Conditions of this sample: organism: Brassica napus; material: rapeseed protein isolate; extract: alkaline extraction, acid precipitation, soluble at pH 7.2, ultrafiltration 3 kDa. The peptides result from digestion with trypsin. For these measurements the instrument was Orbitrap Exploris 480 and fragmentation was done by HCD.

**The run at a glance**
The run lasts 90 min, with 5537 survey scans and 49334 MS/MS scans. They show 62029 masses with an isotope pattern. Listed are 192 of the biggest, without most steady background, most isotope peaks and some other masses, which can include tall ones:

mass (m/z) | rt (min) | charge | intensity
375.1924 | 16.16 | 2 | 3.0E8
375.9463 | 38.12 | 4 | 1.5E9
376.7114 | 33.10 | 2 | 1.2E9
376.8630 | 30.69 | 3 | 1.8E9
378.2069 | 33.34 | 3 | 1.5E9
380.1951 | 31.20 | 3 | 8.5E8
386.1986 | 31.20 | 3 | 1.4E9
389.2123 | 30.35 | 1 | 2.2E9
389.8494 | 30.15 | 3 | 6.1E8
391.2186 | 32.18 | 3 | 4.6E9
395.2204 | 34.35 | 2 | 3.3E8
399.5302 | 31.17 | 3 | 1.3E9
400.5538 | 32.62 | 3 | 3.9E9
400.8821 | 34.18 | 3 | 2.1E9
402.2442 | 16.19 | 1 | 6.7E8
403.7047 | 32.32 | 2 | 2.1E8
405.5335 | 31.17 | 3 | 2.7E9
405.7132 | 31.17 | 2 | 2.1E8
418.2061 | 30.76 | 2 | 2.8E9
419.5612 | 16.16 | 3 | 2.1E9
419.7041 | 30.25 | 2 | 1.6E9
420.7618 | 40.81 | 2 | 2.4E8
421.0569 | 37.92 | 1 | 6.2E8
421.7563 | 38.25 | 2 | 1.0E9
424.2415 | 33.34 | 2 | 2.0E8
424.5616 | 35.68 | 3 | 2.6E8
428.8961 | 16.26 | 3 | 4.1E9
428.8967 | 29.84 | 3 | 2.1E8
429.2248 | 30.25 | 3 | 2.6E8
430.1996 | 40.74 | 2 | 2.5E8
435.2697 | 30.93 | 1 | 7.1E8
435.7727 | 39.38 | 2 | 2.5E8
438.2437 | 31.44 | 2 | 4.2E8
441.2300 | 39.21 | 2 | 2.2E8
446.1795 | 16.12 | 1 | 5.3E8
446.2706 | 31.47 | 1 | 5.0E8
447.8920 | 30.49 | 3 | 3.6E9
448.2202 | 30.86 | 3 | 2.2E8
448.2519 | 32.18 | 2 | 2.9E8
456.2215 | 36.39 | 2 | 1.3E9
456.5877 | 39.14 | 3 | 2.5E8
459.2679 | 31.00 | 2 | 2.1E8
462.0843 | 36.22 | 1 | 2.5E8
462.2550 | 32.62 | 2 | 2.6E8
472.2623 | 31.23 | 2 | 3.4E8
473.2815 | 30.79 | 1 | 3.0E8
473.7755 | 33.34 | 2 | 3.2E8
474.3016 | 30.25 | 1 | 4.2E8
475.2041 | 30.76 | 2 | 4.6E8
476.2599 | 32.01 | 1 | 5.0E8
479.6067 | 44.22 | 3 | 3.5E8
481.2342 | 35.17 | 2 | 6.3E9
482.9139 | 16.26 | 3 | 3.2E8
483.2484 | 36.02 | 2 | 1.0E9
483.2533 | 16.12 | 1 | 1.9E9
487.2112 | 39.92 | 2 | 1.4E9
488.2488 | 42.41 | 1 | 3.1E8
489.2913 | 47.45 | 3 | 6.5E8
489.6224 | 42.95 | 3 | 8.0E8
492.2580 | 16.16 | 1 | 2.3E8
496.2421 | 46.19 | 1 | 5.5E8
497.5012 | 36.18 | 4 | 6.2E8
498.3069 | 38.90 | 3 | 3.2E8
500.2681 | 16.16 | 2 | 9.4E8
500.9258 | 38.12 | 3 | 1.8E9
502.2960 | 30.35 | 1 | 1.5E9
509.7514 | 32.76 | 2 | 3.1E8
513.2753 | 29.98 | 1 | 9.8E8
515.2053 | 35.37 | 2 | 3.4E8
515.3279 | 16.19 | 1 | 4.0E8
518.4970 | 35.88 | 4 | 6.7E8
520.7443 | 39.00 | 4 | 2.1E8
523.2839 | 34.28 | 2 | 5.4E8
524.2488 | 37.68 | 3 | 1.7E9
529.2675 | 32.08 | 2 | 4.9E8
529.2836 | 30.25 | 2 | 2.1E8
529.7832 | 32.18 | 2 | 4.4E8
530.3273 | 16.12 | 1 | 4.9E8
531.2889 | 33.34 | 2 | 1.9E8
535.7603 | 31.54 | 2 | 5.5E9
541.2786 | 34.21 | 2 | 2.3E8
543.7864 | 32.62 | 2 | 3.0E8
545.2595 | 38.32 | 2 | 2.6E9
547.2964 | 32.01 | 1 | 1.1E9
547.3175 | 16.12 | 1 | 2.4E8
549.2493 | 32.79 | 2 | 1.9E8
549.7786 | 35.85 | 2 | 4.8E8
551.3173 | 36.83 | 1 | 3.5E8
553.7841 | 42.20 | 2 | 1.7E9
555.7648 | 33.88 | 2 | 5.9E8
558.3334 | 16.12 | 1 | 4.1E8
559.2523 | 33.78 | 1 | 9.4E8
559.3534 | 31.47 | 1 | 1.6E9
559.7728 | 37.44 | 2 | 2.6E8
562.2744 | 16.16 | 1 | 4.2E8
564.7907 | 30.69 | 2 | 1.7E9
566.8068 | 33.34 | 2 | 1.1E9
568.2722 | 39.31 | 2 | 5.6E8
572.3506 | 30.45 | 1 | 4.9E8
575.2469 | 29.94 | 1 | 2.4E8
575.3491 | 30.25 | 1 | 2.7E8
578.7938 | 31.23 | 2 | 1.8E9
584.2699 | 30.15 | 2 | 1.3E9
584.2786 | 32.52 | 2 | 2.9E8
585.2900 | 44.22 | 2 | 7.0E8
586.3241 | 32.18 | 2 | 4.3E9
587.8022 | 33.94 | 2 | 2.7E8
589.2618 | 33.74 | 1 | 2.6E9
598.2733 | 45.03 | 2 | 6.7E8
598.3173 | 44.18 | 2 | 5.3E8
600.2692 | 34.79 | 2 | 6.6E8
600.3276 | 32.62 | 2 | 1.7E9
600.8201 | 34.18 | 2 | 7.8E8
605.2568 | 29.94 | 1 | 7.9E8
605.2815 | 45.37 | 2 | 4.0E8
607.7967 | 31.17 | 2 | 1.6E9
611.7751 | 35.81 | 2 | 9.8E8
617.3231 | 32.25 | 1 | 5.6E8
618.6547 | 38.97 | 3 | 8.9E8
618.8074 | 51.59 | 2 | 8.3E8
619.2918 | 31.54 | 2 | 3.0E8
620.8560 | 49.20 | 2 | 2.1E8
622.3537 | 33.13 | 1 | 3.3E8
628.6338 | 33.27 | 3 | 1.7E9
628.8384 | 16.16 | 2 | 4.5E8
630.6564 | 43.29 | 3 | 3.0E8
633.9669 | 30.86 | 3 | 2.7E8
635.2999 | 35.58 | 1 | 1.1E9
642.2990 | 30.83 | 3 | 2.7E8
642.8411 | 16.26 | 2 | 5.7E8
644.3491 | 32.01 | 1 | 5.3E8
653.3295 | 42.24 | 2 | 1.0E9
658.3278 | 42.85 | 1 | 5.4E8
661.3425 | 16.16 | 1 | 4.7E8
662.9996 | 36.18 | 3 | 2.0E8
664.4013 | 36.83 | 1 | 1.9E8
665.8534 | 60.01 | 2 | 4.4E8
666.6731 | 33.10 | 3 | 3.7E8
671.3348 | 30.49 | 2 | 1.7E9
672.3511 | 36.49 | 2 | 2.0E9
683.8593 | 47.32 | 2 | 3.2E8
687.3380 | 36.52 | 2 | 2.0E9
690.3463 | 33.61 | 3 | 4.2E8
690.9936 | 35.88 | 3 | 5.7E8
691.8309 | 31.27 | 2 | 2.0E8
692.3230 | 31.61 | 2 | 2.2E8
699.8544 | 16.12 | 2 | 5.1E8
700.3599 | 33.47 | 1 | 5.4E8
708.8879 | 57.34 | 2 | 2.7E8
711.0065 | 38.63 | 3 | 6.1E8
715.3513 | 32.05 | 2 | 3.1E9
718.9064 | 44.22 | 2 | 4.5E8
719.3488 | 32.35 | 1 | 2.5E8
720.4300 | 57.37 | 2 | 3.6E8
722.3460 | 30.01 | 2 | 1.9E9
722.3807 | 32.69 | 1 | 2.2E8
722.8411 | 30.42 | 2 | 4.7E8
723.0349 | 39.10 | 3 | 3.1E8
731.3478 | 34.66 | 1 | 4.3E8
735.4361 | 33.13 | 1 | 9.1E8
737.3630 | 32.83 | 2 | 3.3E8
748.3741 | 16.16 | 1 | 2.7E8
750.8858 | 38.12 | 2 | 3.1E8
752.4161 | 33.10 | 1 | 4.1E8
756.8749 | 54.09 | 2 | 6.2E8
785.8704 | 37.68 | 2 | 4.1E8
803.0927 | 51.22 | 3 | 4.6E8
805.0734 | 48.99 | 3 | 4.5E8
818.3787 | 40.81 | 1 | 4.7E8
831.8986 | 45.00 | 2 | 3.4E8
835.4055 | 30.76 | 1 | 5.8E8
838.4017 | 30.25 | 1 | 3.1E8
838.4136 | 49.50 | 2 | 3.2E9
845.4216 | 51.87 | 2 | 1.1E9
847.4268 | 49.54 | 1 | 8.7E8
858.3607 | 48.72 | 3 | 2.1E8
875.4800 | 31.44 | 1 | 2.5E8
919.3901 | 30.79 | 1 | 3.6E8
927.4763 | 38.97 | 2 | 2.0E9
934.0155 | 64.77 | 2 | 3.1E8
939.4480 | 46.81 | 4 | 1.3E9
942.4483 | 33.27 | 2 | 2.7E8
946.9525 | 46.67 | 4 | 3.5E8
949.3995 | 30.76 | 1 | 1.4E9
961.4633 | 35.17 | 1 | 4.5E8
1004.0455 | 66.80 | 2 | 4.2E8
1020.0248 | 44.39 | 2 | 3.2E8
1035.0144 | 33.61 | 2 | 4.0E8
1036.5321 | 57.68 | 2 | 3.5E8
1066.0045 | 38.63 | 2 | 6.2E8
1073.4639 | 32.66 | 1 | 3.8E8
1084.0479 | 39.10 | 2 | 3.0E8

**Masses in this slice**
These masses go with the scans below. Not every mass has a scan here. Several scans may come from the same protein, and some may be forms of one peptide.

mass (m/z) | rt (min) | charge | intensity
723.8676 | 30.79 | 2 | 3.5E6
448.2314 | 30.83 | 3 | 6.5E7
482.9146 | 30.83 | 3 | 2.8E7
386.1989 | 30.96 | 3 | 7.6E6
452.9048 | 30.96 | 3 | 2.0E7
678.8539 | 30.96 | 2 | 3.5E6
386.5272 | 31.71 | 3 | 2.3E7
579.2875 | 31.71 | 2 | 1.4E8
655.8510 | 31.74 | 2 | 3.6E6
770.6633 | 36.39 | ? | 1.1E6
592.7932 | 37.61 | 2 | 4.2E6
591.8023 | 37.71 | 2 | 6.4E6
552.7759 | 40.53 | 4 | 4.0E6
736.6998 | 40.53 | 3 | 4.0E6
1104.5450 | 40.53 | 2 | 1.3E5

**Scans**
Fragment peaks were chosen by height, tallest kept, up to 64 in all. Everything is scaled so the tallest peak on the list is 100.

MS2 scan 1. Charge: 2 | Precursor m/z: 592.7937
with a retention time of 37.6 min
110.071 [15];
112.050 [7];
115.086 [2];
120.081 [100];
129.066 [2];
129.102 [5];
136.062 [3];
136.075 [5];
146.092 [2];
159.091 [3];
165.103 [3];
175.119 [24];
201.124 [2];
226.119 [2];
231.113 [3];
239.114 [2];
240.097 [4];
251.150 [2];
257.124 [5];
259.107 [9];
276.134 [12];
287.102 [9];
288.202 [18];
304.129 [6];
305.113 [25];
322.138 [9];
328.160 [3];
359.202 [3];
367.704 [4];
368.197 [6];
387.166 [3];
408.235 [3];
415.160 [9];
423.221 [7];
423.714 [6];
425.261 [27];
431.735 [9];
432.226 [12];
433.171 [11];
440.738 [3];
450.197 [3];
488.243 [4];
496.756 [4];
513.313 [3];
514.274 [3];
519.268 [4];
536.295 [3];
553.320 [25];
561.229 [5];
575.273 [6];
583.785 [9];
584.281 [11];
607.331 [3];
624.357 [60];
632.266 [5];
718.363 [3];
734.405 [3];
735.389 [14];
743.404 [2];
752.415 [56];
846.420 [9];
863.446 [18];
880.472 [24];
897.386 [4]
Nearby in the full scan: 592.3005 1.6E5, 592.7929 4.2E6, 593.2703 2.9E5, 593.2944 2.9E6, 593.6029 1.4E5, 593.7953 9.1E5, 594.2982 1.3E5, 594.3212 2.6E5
Rank 1: (+27.99)-EFQQAQHLR
Certainty: 90%
From: Napin-3 (P80208)
Identified fragments: 110.071 = H immonium, 120.081 = F immonium, 175.119 = y1, 251.150 = HL internal, 257.124 = QQ internal, 276.134 = FQ internal, 287.102 = b2-H2O, 288.202 = y2, 305.113 = b2, 328.160 = QQA internal, 368.197 = y6-NH3++, 408.235 = y3-NH3, 415.160 = b3-H2O, 425.261 = y3, 432.226 = y7-NH3++, 433.171 = b3, 440.738 = y7++, 514.274 = y8++, 536.295 = y4-NH3, 553.320 = y4, 561.229 = b4, 583.785 = precursor-H2O++, 584.281 = precursor-NH3++, 607.331 = y5-NH3, 624.357 = y5, 632.266 = b5, 735.389 = y6-NH3, 752.415 = y6, 863.446 = y7-NH3, 880.472 = y7, 897.386 = b7

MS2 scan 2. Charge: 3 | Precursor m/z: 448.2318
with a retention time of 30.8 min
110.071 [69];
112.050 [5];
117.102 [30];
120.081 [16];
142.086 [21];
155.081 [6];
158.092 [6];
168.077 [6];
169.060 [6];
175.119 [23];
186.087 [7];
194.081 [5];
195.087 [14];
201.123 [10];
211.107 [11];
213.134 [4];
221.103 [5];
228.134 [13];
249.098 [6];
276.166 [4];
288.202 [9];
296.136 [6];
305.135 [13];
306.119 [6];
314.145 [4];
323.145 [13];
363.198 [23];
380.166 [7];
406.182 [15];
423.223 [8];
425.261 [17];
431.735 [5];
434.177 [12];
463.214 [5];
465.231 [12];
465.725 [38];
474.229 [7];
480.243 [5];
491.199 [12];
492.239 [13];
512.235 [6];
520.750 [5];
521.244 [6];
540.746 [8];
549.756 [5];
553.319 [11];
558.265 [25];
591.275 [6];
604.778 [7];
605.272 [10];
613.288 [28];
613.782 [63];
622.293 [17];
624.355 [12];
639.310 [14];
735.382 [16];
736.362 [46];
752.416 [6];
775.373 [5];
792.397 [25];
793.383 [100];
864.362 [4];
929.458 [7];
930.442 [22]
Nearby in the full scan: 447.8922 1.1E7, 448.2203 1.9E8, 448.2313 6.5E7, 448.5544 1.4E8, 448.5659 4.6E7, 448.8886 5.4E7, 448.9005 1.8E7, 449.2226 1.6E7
Relative to scan 1, the neutral mass is about 158.10 Da heavier. The peaks in common include that scan's y1, y2, y3, y4, y5 and y6. Shifted by that mass: scan 1's b2 to 463.214 (b3 here), b3 to 591.275 (b4 here).
Rank 1: K(+58.01)EFQQAQHLR
Certainty: 70%
From: Napin-3 (P80208), if the peptide is right
Identified fragments: 110.071 = H immonium, 120.081 = F immonium, 158.092 = y1-NH3, 175.119 = y1, 213.134 = y3++, 288.202 = y2, 425.261 = y3, 463.214 = b3, 553.319 = y4, 591.275 = b4, 624.355 = y5, 735.382 = y6-NH3, 752.416 = y6

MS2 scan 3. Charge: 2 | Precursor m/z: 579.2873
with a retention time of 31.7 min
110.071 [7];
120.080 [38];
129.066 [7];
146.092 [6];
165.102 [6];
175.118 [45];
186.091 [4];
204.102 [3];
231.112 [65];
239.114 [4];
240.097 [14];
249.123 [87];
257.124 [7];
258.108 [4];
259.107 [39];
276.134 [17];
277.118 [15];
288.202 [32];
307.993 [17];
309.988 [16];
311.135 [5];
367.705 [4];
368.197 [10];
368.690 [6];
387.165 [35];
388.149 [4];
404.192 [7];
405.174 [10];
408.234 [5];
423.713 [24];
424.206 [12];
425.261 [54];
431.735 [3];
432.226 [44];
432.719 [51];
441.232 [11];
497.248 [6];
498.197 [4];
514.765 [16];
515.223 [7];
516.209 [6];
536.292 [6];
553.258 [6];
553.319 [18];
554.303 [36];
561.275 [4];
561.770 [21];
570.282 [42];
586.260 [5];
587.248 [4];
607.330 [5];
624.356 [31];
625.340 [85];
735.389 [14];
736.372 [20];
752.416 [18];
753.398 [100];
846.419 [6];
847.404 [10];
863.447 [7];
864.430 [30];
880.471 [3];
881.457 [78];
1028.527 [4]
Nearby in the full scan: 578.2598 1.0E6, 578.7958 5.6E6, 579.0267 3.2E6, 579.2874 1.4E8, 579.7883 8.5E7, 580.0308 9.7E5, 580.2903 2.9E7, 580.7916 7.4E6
Relative to scan 1, the neutral mass is about 27.01 Da lighter. The peaks in common include that scan's y1, y2 and y3.
Rank 1: EFQQAQ(+0.98)HLR
Certainty: 98%
From: Napin-3 (P80208)
Identified fragments: 110.071 = H immonium, 120.080 = F immonium, 175.118 = y1, 249.123 = a2, 257.124 = QQ internal, 259.107 = b2-H2O, 276.134 = FQ internal, 277.118 = b2, 288.202 = y2, 368.690 = y6-NH3++, 387.165 = b3-H2O, 388.149 = b3-NH3, 404.192 = FQQ internal, 405.174 = b3, 408.234 = y3-NH3, 425.261 = y3, 432.719 = y7-NH3++, 441.232 = y7++, 514.765 = y8++, 515.223 = b4-H2O, 516.209 = b4-NH3, 536.292 = y4-H2O, 554.303 = y4, 570.282 = precursor-H2O++, 586.260 = b5-H2O, 587.248 = b5-NH3, 625.340 = y5, 736.372 = y6-NH3, 753.398 = y6, 864.430 = y7-NH3, 881.457 = y7, 1028.527 = y8

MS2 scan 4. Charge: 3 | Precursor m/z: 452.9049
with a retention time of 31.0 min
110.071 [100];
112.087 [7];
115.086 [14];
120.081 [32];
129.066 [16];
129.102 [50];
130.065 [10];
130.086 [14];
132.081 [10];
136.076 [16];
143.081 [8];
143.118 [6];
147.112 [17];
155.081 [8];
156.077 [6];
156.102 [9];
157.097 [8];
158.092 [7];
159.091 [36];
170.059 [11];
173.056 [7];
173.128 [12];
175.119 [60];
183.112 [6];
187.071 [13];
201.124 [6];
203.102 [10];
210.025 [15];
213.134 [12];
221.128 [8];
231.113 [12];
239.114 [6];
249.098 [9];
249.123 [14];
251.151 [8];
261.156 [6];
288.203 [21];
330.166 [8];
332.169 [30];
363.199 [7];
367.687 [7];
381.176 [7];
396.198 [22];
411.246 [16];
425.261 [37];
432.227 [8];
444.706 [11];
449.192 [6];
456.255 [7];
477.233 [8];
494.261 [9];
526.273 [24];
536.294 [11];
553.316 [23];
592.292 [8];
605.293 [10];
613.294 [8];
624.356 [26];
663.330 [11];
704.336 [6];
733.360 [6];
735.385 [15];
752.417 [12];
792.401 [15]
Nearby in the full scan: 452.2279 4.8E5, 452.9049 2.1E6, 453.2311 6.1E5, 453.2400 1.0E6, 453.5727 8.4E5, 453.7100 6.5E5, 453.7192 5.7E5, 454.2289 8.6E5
Against scan 1, this peptide measures about 172.12 Da heavier. The peaks in common include that scan's y1, y2, y3, y4, y5 and y6. Shifted by that mass: that scan's b2 to 477.233 (b3 here), b3 to 605.293 (b4 here).
Rank 1: K(+72.02)EFQQAQHLR
Certainty: 55%
From: Napin-3 (P80208), if the peptide is right
Identified fragments: 110.071 = H immonium, 112.087 = R-NH3 immonium, 120.081 = F immonium, 158.092 = y1-NH3, 173.128 = a1, 175.119 = y1, 213.134 = y3++, 251.151 = HL internal, 288.203 = y2, 330.166 = b2, 425.261 = y3, 432.227 = y7-NH3++, 477.233 = b3, 536.294 = y4-NH3, 553.316 = y4, 605.293 = b4, 624.356 = y5, 735.385 = y6-NH3, 752.417 = y6

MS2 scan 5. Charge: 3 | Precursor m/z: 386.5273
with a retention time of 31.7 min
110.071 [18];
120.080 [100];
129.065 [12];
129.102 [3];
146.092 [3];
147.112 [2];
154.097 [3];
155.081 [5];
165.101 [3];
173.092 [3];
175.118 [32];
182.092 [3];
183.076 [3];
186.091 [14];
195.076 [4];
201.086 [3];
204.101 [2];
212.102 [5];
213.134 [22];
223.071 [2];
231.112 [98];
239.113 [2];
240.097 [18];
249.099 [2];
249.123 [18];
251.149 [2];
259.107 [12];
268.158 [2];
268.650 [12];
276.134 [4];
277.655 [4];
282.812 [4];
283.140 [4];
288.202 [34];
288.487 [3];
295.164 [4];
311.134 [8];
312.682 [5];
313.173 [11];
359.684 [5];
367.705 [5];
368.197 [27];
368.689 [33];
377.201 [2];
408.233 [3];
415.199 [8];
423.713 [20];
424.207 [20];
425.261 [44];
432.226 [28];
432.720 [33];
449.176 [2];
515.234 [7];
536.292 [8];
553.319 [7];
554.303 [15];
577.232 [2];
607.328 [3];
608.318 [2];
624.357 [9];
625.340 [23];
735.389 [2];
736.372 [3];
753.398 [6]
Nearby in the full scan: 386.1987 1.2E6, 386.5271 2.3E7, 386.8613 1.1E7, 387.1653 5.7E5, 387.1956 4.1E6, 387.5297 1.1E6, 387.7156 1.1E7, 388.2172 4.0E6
Same neutral mass as scan 3, in a different charge state and at about the same time. Shared peaks include that scan's y1, y2, y3, y4, y5 and y6.
Rank 1: EFQQAQ(+0.98)HLR
Certainty: 95%
From: Napin-3 (P80208)
Identified fragments: 110.071 = H immonium, 120.080 = F immonium, 173.092 = AQ(+0.98)-CO internal, 175.118 = y1, 201.086 = AQ(+0.98) internal, 213.134 = y3++, 249.123 = a2, 251.149 = HL internal, 259.107 = b2-H2O, 276.134 = FQ internal, 277.655 = y4++, 288.202 = y2, 313.173 = y5++, 368.689 = y6-NH3++, 377.201 = y6++, 408.233 = y3-NH3, 425.261 = y3, 432.720 = y7-NH3++, 536.292 = y4-H2O, 554.303 = y4, 608.318 = y5-NH3, 625.340 = y5, 736.372 = y6-NH3, 753.398 = y6

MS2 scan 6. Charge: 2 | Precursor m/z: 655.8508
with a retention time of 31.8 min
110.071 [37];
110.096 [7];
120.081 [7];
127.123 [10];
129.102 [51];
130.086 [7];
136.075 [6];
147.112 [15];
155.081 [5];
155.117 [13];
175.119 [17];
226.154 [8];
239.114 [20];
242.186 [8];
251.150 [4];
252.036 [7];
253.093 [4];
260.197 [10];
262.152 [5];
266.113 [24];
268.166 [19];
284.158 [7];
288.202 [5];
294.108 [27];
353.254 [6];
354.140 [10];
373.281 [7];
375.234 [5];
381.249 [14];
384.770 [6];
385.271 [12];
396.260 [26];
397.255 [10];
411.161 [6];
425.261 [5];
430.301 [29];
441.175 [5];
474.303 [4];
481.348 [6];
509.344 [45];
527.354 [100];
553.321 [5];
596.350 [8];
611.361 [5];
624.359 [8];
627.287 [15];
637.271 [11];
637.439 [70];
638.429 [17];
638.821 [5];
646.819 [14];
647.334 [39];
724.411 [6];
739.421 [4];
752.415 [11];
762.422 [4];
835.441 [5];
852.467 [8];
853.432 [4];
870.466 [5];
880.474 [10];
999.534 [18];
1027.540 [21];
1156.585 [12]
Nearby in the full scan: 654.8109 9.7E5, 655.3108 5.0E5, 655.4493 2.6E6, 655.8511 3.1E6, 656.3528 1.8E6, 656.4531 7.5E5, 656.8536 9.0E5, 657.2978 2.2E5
Against scan 1, this peptide measures about 126.11 Da heavier. Recurring here: that scan's y1, y2, y3, y4, y5, y6 and y7.
Rank 1: (+26.02)-KEFQQAQHLR
Certainty: 80%
From: Napin-3 (P80208), if the peptide is right
Identified fragments: 110.071 = H immonium, 120.081 = F immonium, 127.123 = a1, 155.117 = b1, 175.119 = y1, 284.158 = b2, 288.202 = y2, 425.261 = y3, 553.321 = y4, 624.359 = y5, 647.334 = precursor-NH3++, 752.415 = y6, 880.474 = y7, 1027.540 = y8, 1156.585 = y9

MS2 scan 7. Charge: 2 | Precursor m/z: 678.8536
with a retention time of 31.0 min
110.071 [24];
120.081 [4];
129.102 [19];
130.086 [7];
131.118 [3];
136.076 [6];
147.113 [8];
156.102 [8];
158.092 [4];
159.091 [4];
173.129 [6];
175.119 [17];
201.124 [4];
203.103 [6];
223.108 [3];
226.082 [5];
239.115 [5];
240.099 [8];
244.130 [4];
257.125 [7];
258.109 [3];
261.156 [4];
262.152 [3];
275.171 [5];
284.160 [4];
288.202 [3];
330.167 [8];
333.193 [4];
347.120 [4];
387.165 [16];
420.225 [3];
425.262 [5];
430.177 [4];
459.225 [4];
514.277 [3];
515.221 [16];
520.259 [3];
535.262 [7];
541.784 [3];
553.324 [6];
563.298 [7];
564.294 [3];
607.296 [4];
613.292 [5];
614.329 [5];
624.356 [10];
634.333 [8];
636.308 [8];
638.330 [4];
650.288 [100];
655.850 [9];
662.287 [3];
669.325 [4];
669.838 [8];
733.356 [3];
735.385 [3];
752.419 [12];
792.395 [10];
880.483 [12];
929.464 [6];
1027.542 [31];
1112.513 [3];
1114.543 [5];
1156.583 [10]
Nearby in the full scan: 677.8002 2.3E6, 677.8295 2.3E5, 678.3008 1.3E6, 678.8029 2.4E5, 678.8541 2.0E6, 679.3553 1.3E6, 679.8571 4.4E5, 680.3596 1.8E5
Compared with scan 1, the neutral mass is about 172.12 Da heavier. The peaks in common include that scan's y1, y2, y3, y4, y5, y6, y7 and y8++. Shifted by that mass: that scan's b4 to 733.356 (b5 here).
Rank 1: K(+72.02)EFQQAQHLR
Certainty: 75%
From: Napin-3 (P80208), if the peptide is right
Identified fragments: 110.071 = H immonium, 120.081 = F immonium, 158.092 = y1-NH3, 173.129 = a1, 175.119 = y1, 288.202 = y2, 330.167 = b2, 425.262 = y3, 459.225 = b3-H2O, 514.277 = y8++, 535.262 = b8++, 553.324 = y4, 624.356 = y5, 669.838 = precursor-H2O++, 733.356 = b5, 735.385 = y6-NH3, 752.419 = y6, 880.483 = y7, 1027.542 = y8, 1156.583 = y9

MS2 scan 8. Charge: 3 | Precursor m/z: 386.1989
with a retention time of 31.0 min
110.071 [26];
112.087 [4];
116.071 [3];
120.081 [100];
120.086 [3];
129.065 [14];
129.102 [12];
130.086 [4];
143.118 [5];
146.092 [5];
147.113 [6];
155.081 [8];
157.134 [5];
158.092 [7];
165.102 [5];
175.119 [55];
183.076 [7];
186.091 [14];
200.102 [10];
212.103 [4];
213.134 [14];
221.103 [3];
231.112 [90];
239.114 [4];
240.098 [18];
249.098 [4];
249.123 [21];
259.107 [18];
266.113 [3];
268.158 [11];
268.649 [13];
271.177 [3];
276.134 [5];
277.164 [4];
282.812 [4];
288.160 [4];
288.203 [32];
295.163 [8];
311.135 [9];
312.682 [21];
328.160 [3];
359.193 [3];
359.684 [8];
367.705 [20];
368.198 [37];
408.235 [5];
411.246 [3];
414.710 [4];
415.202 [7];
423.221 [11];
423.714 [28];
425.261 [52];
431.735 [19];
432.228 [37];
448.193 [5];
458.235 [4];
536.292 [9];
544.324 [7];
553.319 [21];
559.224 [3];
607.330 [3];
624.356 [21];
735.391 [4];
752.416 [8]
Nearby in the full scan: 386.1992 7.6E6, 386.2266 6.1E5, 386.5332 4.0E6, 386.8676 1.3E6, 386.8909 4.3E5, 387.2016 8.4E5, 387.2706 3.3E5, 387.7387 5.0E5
Relative to scan 3, the neutral mass is about 0.99 Da lighter. Recurring here: that scan's y1, y2 and y3. Shifted by that mass: scan 3's y4 to 553.319, y5 to 624.356, y6 to 752.416.
Rank 1: EFQQAQHLR
Certainty: 99%
From: Napin-3 (P80208)
Identified fragments: 110.071 = H immonium, 112.087 = R-NH3 immonium, 120.081 = F immonium, 158.092 = y1-NH3, 175.119 = y1, 200.102 = QA internal, 213.134 = y3++, 249.123 = a2, 259.107 = b2-H2O, 268.649 = y4-NH3++, 271.177 = y2-NH3, 276.134 = FQ internal, 277.164 = y4++, 288.203 = y2, 312.682 = y5++, 328.160 = QQA internal, 368.198 = y6-NH3++, 408.235 = y3-NH3, 425.261 = y3, 432.228 = y7-NH3++, 536.292 = y4-NH3, 553.319 = y4, 607.330 = y5-NH3, 624.356 = y5, 735.391 = y6-NH3, 752.416 = y6

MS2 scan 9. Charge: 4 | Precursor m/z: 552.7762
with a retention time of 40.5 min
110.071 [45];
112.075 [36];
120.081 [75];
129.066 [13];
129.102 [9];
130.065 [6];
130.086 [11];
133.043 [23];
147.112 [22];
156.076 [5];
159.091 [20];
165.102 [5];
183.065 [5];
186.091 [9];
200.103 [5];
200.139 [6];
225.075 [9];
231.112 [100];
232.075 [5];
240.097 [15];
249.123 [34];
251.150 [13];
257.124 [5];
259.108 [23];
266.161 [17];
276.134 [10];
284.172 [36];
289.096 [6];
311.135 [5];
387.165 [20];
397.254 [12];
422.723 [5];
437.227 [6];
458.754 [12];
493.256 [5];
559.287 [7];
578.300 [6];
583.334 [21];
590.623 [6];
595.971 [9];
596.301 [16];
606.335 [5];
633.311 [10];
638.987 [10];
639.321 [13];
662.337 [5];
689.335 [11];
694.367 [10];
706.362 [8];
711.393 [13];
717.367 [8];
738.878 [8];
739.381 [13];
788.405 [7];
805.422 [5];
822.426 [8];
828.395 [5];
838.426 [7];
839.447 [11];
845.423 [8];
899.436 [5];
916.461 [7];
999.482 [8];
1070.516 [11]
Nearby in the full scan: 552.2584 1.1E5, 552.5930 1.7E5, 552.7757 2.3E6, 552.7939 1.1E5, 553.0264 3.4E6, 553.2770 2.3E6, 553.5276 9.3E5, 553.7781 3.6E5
Rank 1: EFQQAQHLRAC(+57.02)QQWLHK
Certainty: 99%
From: Napin-3 (P80208)
Identified fragments: 110.071 = H immonium, 120.081 = F immonium, 129.102 = y1-H2O, 130.086 = y1-NH3, 133.043 = C(cam) immonium, 147.112 = y1, 159.091 = W immonium, 200.103 = QA internal, 232.075 = AC(+57.02) internal, 249.123 = a2, 251.150 = HL internal, 257.124 = QQ internal, 259.108 = b2-H2O, 266.161 = y2-H2O, 276.134 = FQ internal, 284.172 = y2, 289.096 = C(+57.02)Q internal, 387.165 = b3-H2O, 397.254 = y3, 437.227 = WLH internal, 559.287 = y13+++, 583.334 = y4, 596.301 = b10-H2O++, 694.367 = y5-NH3, 711.393 = y5, 738.878 = y11++, 739.381 = y11++ isotope, 822.426 = y6-NH3, 838.426 = y13++, 839.447 = y6, 999.482 = y7, 1070.516 = y8

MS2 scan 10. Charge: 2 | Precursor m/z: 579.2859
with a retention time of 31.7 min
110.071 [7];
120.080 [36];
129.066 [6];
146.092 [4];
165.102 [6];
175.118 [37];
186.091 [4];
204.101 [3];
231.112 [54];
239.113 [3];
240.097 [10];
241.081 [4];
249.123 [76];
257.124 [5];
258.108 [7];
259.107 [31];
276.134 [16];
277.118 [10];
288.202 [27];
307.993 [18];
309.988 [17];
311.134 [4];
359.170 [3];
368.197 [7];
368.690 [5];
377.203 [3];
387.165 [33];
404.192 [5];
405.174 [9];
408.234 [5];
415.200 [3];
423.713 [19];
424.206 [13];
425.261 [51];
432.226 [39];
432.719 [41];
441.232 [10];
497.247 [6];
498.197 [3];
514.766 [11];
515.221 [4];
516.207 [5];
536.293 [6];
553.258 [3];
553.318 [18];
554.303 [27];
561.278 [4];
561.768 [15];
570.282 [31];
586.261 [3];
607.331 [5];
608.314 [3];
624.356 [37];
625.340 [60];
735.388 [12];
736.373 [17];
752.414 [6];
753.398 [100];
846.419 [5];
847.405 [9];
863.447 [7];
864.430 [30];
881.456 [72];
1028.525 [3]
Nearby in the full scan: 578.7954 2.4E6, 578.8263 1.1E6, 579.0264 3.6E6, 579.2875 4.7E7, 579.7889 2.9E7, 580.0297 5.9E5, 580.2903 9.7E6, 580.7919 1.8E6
The same precursor as scan 3 and at about the same time. The peaks in common include scan 3's y3, y4, y5, y6, y7, y7++, y8 and y8++.
Rank 1: EFQQAQ(+0.98)HLR
Certainty: 99%
From: Napin-3 (P80208)
Identified fragments: 110.071 = H immonium, 120.080 = F immonium, 175.118 = y1, 249.123 = a2, 257.124 = QQ internal, 259.107 = b2-H2O, 276.134 = FQ internal, 277.118 = b2, 288.202 = y2, 368.690 = y6-NH3++, 377.203 = y6++, 387.165 = b3-H2O, 404.192 = FQQ internal, 405.174 = b3, 408.234 = y3-NH3, 425.261 = y3, 432.719 = y7-NH3++, 441.232 = y7++, 514.766 = y8++, 515.221 = b4-H2O, 516.207 = b4-NH3, 536.293 = y4-H2O, 554.303 = y4, 570.282 = precursor-H2O++, 586.261 = b5-H2O, 608.314 = y5-NH3, 625.340 = y5, 736.373 = y6-NH3, 753.398 = y6, 864.430 = y7-NH3, 881.456 = y7, 1028.525 = y8

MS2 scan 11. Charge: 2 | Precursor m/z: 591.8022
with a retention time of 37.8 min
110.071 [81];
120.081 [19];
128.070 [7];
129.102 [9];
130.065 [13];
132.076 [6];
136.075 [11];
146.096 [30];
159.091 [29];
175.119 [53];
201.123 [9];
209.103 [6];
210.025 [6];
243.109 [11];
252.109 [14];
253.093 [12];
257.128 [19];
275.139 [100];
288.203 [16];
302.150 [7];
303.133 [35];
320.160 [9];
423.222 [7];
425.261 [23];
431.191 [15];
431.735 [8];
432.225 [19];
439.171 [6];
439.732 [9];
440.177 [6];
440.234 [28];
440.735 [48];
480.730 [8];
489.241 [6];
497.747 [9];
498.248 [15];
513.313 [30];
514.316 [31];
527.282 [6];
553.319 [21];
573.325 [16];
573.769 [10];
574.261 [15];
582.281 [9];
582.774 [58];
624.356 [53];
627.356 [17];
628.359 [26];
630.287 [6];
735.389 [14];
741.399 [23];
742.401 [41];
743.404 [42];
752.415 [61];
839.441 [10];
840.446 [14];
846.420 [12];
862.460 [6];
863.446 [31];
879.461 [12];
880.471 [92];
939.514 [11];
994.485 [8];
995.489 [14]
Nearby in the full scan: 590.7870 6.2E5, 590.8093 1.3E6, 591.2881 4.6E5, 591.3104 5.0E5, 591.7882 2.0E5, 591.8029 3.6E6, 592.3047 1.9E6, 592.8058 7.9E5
Compared with scan 8, the neutral mass is about 26.01 Da heavier. Recurring here: scan 8's y1, y2, y3, y4, y5 and y6.
Rank 1: (+26.02)-EFQQAQHLR
Certainty: 75%
From: Napin-3 (P80208), if the peptide is right
Identified fragments: 110.071 = H immonium, 120.081 = F immonium, 128.070 = a1, 175.119 = y1, 275.139 = a2, 288.203 = y2, 303.133 = b2, 425.261 = y3, 431.191 = b3, 432.225 = y7-NH3++, 553.319 = y4, 624.356 = y5, 630.287 = b5, 735.389 = y6-NH3, 752.415 = y6, 863.446 = y7-NH3, 880.471 = y7

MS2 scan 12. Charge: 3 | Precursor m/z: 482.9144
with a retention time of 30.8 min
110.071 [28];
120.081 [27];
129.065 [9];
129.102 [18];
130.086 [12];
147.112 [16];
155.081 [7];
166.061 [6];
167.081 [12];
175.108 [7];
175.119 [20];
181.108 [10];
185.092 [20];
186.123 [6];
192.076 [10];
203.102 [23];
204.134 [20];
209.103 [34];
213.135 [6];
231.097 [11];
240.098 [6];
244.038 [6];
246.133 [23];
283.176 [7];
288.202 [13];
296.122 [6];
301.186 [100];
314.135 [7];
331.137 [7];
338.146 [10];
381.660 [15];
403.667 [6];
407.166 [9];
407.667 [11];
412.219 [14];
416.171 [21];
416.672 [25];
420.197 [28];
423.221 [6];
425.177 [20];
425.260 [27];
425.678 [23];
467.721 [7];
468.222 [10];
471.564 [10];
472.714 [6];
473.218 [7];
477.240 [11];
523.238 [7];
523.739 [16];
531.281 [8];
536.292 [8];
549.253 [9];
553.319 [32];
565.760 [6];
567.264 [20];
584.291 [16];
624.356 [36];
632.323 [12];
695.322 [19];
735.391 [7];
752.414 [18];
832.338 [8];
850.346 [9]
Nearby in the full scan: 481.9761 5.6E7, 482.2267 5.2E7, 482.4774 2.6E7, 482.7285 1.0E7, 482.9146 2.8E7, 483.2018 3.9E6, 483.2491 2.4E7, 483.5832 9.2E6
Compared with scan 8, the neutral mass is about 290.15 Da heavier. Shared peaks include that scan's y1, y2, y3, y3++, y4, y5 and y6.
Rank 1: K(+162.05)EFQQAQHLR
Certainty: 85%
From: Napin-3 (P80208)
Identified fragments: 110.071 = H immonium, 120.081 = F immonium, 175.119 = y1, 213.135 = y3++, 288.202 = y2, 420.197 = b2, 425.260 = y3, 477.240 = precursor-NH3+++, 536.292 = y4-NH3, 549.253 = b3-H2O, 553.319 = y4, 567.264 = b3, 624.356 = y5, 695.322 = b4, 735.391 = y6-NH3, 752.414 = y6

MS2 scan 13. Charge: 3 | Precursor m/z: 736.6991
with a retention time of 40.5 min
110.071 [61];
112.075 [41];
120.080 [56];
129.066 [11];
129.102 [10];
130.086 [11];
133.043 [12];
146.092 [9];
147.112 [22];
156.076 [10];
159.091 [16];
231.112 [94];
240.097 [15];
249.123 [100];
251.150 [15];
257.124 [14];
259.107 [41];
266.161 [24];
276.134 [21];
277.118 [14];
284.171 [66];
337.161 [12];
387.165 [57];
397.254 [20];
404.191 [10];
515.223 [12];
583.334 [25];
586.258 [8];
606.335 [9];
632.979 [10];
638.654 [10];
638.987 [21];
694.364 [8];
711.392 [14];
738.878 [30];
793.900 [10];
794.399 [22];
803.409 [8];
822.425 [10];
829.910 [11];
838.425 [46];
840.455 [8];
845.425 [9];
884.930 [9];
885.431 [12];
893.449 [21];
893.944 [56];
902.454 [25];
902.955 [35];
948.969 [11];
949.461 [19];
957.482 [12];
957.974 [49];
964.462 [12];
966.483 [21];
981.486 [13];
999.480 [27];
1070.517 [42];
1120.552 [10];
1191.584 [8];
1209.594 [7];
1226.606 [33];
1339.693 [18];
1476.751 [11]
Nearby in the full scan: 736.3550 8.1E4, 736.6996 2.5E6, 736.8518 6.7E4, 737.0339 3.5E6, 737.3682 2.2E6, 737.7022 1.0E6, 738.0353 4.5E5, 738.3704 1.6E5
Same neutral mass as scan 9, at another charge and at about the same time. Shared peaks include that scan's y2, y3, y4, y5, y7, y8, y11++ and y13++.
Rank 1: EFQQAQHLRAC(+57.02)QQWLHK
Certainty: 99%
From: Napin-3 (P80208)
Identified fragments: 110.071 = H immonium, 120.080 = F immonium, 129.102 = y1-H2O, 130.086 = y1-NH3, 133.043 = C(cam) immonium, 147.112 = y1, 159.091 = W immonium, 249.123 = a2, 251.150 = HL internal, 257.124 = QQ internal, 259.107 = b2-H2O, 266.161 = y2-H2O, 276.134 = FQ internal, 277.118 = b2, 284.171 = y2, 337.161 = AQH internal, 387.165 = b3-H2O, 397.254 = y3, 404.191 = FQQ internal, 515.223 = b4-H2O, 583.334 = y4, 586.258 = b5-H2O, 694.364 = y5-NH3, 711.392 = y5, 738.878 = y11++, 794.399 = y12-NH3++, 822.425 = y6-NH3, 829.910 = y13-NH3++, 838.425 = y13++, 893.944 = y14-NH3++, 902.454 = y14++, 902.955 = y14++ isotope, 957.974 = y15-NH3++, 964.462 = b8-H2O, 966.483 = y15++, 999.480 = y7, 1070.517 = y8, 1120.552 = b9-H2O, 1191.584 = b10-H2O, 1209.594 = b10, 1226.606 = y9, 1339.693 = y10, 1476.751 = y11

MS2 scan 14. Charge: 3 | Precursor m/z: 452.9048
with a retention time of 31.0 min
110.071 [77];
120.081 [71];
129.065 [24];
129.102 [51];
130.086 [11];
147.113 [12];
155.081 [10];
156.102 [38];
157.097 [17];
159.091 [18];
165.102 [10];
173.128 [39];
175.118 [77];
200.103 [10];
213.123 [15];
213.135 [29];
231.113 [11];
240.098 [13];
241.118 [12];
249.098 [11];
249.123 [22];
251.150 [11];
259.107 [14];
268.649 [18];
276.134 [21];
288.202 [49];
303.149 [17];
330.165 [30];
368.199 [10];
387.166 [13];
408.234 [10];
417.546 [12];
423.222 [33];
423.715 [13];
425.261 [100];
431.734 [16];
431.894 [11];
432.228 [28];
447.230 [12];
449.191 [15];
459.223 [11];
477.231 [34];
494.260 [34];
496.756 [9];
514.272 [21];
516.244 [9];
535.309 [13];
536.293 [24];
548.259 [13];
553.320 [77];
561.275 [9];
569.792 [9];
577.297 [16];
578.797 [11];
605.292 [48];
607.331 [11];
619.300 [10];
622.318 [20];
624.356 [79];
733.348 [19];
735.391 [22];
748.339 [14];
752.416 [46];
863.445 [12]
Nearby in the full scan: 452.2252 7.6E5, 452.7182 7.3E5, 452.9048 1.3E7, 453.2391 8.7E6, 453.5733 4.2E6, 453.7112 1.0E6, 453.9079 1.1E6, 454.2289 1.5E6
Relative to scan 12, the neutral mass is about 90.03 Da lighter. Shared peaks include scan 12's y1, y2, y3, y3++, y4, y5 and y6. Moved by the same mass: scan 12's b2 to 330.165, b3 to 477.231, b4 to 605.292.
Rank 1: K(+72.02)EFQQAQHLR
Certainty: 55%
From: Napin-3 (P80208), if the peptide is right
Identified fragments: 110.071 = H immonium, 120.081 = F immonium, 173.128 = a1, 175.118 = y1, 200.103 = QA internal, 213.135 = y3++, 251.150 = HL internal, 268.649 = y4-NH3++, 276.134 = FQ internal, 288.202 = y2, 303.149 = b4++, 330.165 = b2, 368.199 = y6-NH3++, 408.234 = y3-NH3, 425.261 = y3, 432.228 = y7-NH3++, 447.230 = precursor-NH3+++, 459.223 = b3-H2O, 477.231 = b3, 514.272 = y8++, 535.309 = y4-H2O, 536.293 = y4-NH3, 553.320 = y4, 569.792 = y9-H2O++, 577.297 = a4, 578.797 = y9++, 605.292 = b4, 607.331 = y5-NH3, 624.356 = y5, 733.348 = b5, 735.391 = y6-NH3, 752.416 = y6, 863.445 = y7-NH3

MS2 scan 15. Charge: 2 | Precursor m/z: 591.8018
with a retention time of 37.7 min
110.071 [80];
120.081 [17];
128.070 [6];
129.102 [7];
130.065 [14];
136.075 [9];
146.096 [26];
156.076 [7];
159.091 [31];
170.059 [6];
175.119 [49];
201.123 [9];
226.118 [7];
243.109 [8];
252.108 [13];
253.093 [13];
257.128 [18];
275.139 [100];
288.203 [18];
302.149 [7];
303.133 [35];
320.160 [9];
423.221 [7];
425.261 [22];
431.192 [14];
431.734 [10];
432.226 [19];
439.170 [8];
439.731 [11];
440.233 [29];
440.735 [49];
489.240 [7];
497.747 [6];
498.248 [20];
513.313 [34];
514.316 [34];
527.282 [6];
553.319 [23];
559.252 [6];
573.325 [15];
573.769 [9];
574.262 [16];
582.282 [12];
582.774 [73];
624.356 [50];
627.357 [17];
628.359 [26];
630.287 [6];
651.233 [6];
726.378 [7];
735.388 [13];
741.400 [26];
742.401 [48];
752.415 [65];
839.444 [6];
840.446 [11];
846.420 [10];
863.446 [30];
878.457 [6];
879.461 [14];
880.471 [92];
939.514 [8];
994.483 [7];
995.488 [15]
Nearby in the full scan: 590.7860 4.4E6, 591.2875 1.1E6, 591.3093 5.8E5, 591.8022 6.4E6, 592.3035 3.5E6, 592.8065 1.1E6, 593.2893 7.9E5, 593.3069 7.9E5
Relative to scan 8, this peptide measures about 26.01 Da heavier. The peaks in common include scan 8's y1, y2, y3, y4, y5 and y6.
Rank 1: (+26.02)-EFQQAQHLR
Certainty: 75%
From: Napin-3 (P80208), if the peptide is right
Identified fragments: 110.071 = H immonium, 120.081 = F immonium, 128.070 = a1, 175.119 = y1, 275.139 = a2, 288.203 = y2, 303.133 = b2, 425.261 = y3, 431.192 = b3, 432.226 = y7-NH3++, 553.319 = y4, 559.252 = b4, 624.356 = y5, 630.287 = b5, 735.388 = y6-NH3, 752.415 = y6, 863.446 = y7-NH3, 880.471 = y7

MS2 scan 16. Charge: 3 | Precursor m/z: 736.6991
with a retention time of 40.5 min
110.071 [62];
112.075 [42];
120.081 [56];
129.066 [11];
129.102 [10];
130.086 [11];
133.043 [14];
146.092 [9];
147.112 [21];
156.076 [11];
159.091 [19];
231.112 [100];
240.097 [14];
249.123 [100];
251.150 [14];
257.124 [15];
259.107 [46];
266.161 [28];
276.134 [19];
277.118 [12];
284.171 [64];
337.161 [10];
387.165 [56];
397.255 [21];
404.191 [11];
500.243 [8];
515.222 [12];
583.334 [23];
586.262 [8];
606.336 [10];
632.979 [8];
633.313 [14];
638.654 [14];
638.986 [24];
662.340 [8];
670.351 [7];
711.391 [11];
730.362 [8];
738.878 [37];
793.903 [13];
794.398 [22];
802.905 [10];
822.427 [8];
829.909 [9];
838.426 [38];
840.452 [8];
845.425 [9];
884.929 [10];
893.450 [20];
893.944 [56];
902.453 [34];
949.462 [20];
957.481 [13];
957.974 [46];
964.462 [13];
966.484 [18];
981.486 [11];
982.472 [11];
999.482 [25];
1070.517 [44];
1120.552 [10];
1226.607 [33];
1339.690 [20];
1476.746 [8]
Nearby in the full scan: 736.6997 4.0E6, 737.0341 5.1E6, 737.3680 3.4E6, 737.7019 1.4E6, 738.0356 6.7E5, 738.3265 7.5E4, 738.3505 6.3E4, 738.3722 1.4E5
The same precursor as scan 13 and at about the same time. Shared peaks include that scan's y8, y9, y10, y11, y11++, y13++, y14++ and y15++.
Rank 1: EFQQAQHLRAC(+57.02)QQWLHK
Certainty: 99%
From: Napin-3 (P80208)
Identified fragments: 110.071 = H immonium, 120.081 = F immonium, 129.102 = y1-H2O, 130.086 = y1-NH3, 133.043 = C(cam) immonium, 147.112 = y1, 159.091 = W immonium, 249.123 = a2, 251.150 = HL internal, 257.124 = QQ internal, 259.107 = b2-H2O, 266.161 = y2-H2O, 276.134 = FQ internal, 277.118 = b2, 284.171 = y2, 337.161 = AQH internal, 387.165 = b3-H2O, 397.255 = y3, 404.191 = FQQ internal, 500.243 = y7++, 515.222 = b4-H2O, 583.334 = y4, 586.262 = b5-H2O, 670.351 = y10++, 711.391 = y5, 730.362 = y11-NH3++, 738.878 = y11++, 794.398 = y12-NH3++, 802.905 = y12++, 822.427 = y6-NH3, 829.909 = y13-NH3++, 838.426 = y13++, 893.944 = y14-NH3++, 902.453 = y14++, 957.974 = y15-NH3++, 964.462 = b8-H2O, 966.484 = y15++, 982.472 = b8, 999.482 = y7, 1070.517 = y8, 1120.552 = b9-H2O, 1226.607 = y9, 1339.690 = y10, 1476.746 = y11

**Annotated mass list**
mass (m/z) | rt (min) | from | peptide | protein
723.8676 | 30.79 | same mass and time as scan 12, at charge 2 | K(+162.05)EFQQAQHLR | Napin-3 (P80208)
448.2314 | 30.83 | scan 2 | K(+58.01)EFQQAQHLR (uncertain) | Napin-3 (P80208), if the peptide is right
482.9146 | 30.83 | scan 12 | K(+162.05)EFQQAQHLR | Napin-3 (P80208)
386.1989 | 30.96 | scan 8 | EFQQAQHLR | Napin-3 (P80208)
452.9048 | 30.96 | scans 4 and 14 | K(+72.02)EFQQAQHLR (uncertain) | Napin-3 (P80208), if the peptide is right
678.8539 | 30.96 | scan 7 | K(+72.02)EFQQAQHLR (uncertain) | Napin-3 (P80208), if the peptide is right
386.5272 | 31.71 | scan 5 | EFQQAQ(+0.98)HLR | Napin-3 (P80208)
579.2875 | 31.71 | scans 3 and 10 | EFQQAQ(+0.98)HLR | Napin-3 (P80208)
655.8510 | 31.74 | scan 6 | (+26.02)-KEFQQAQHLR (uncertain) | Napin-3 (P80208), if the peptide is right
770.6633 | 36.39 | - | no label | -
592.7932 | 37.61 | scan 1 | (+27.99)-EFQQAQHLR | Napin-3 (P80208)
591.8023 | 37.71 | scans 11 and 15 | (+26.02)-EFQQAQHLR (uncertain) | Napin-3 (P80208), if the peptide is right
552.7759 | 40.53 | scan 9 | EFQQAQHLRAC(+57.02)QQWLHK | Napin-3 (P80208)
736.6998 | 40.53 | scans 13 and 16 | EFQQAQHLRAC(+57.02)QQWLHK | Napin-3 (P80208)
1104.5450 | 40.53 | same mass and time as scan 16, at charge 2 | EFQQAQHLRAC(+57.02)QQWLHK | Napin-3 (P80208)

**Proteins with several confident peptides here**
- Scans 1, 3, 5, 8, 9, 10, 12, 13 and 16: 3 peptides of Napin-3 (P80208). These scans cover residues 12-29 of its 125 residues. Scans 2, 4, 6, 7, 11, 14 and 15 may belong here too.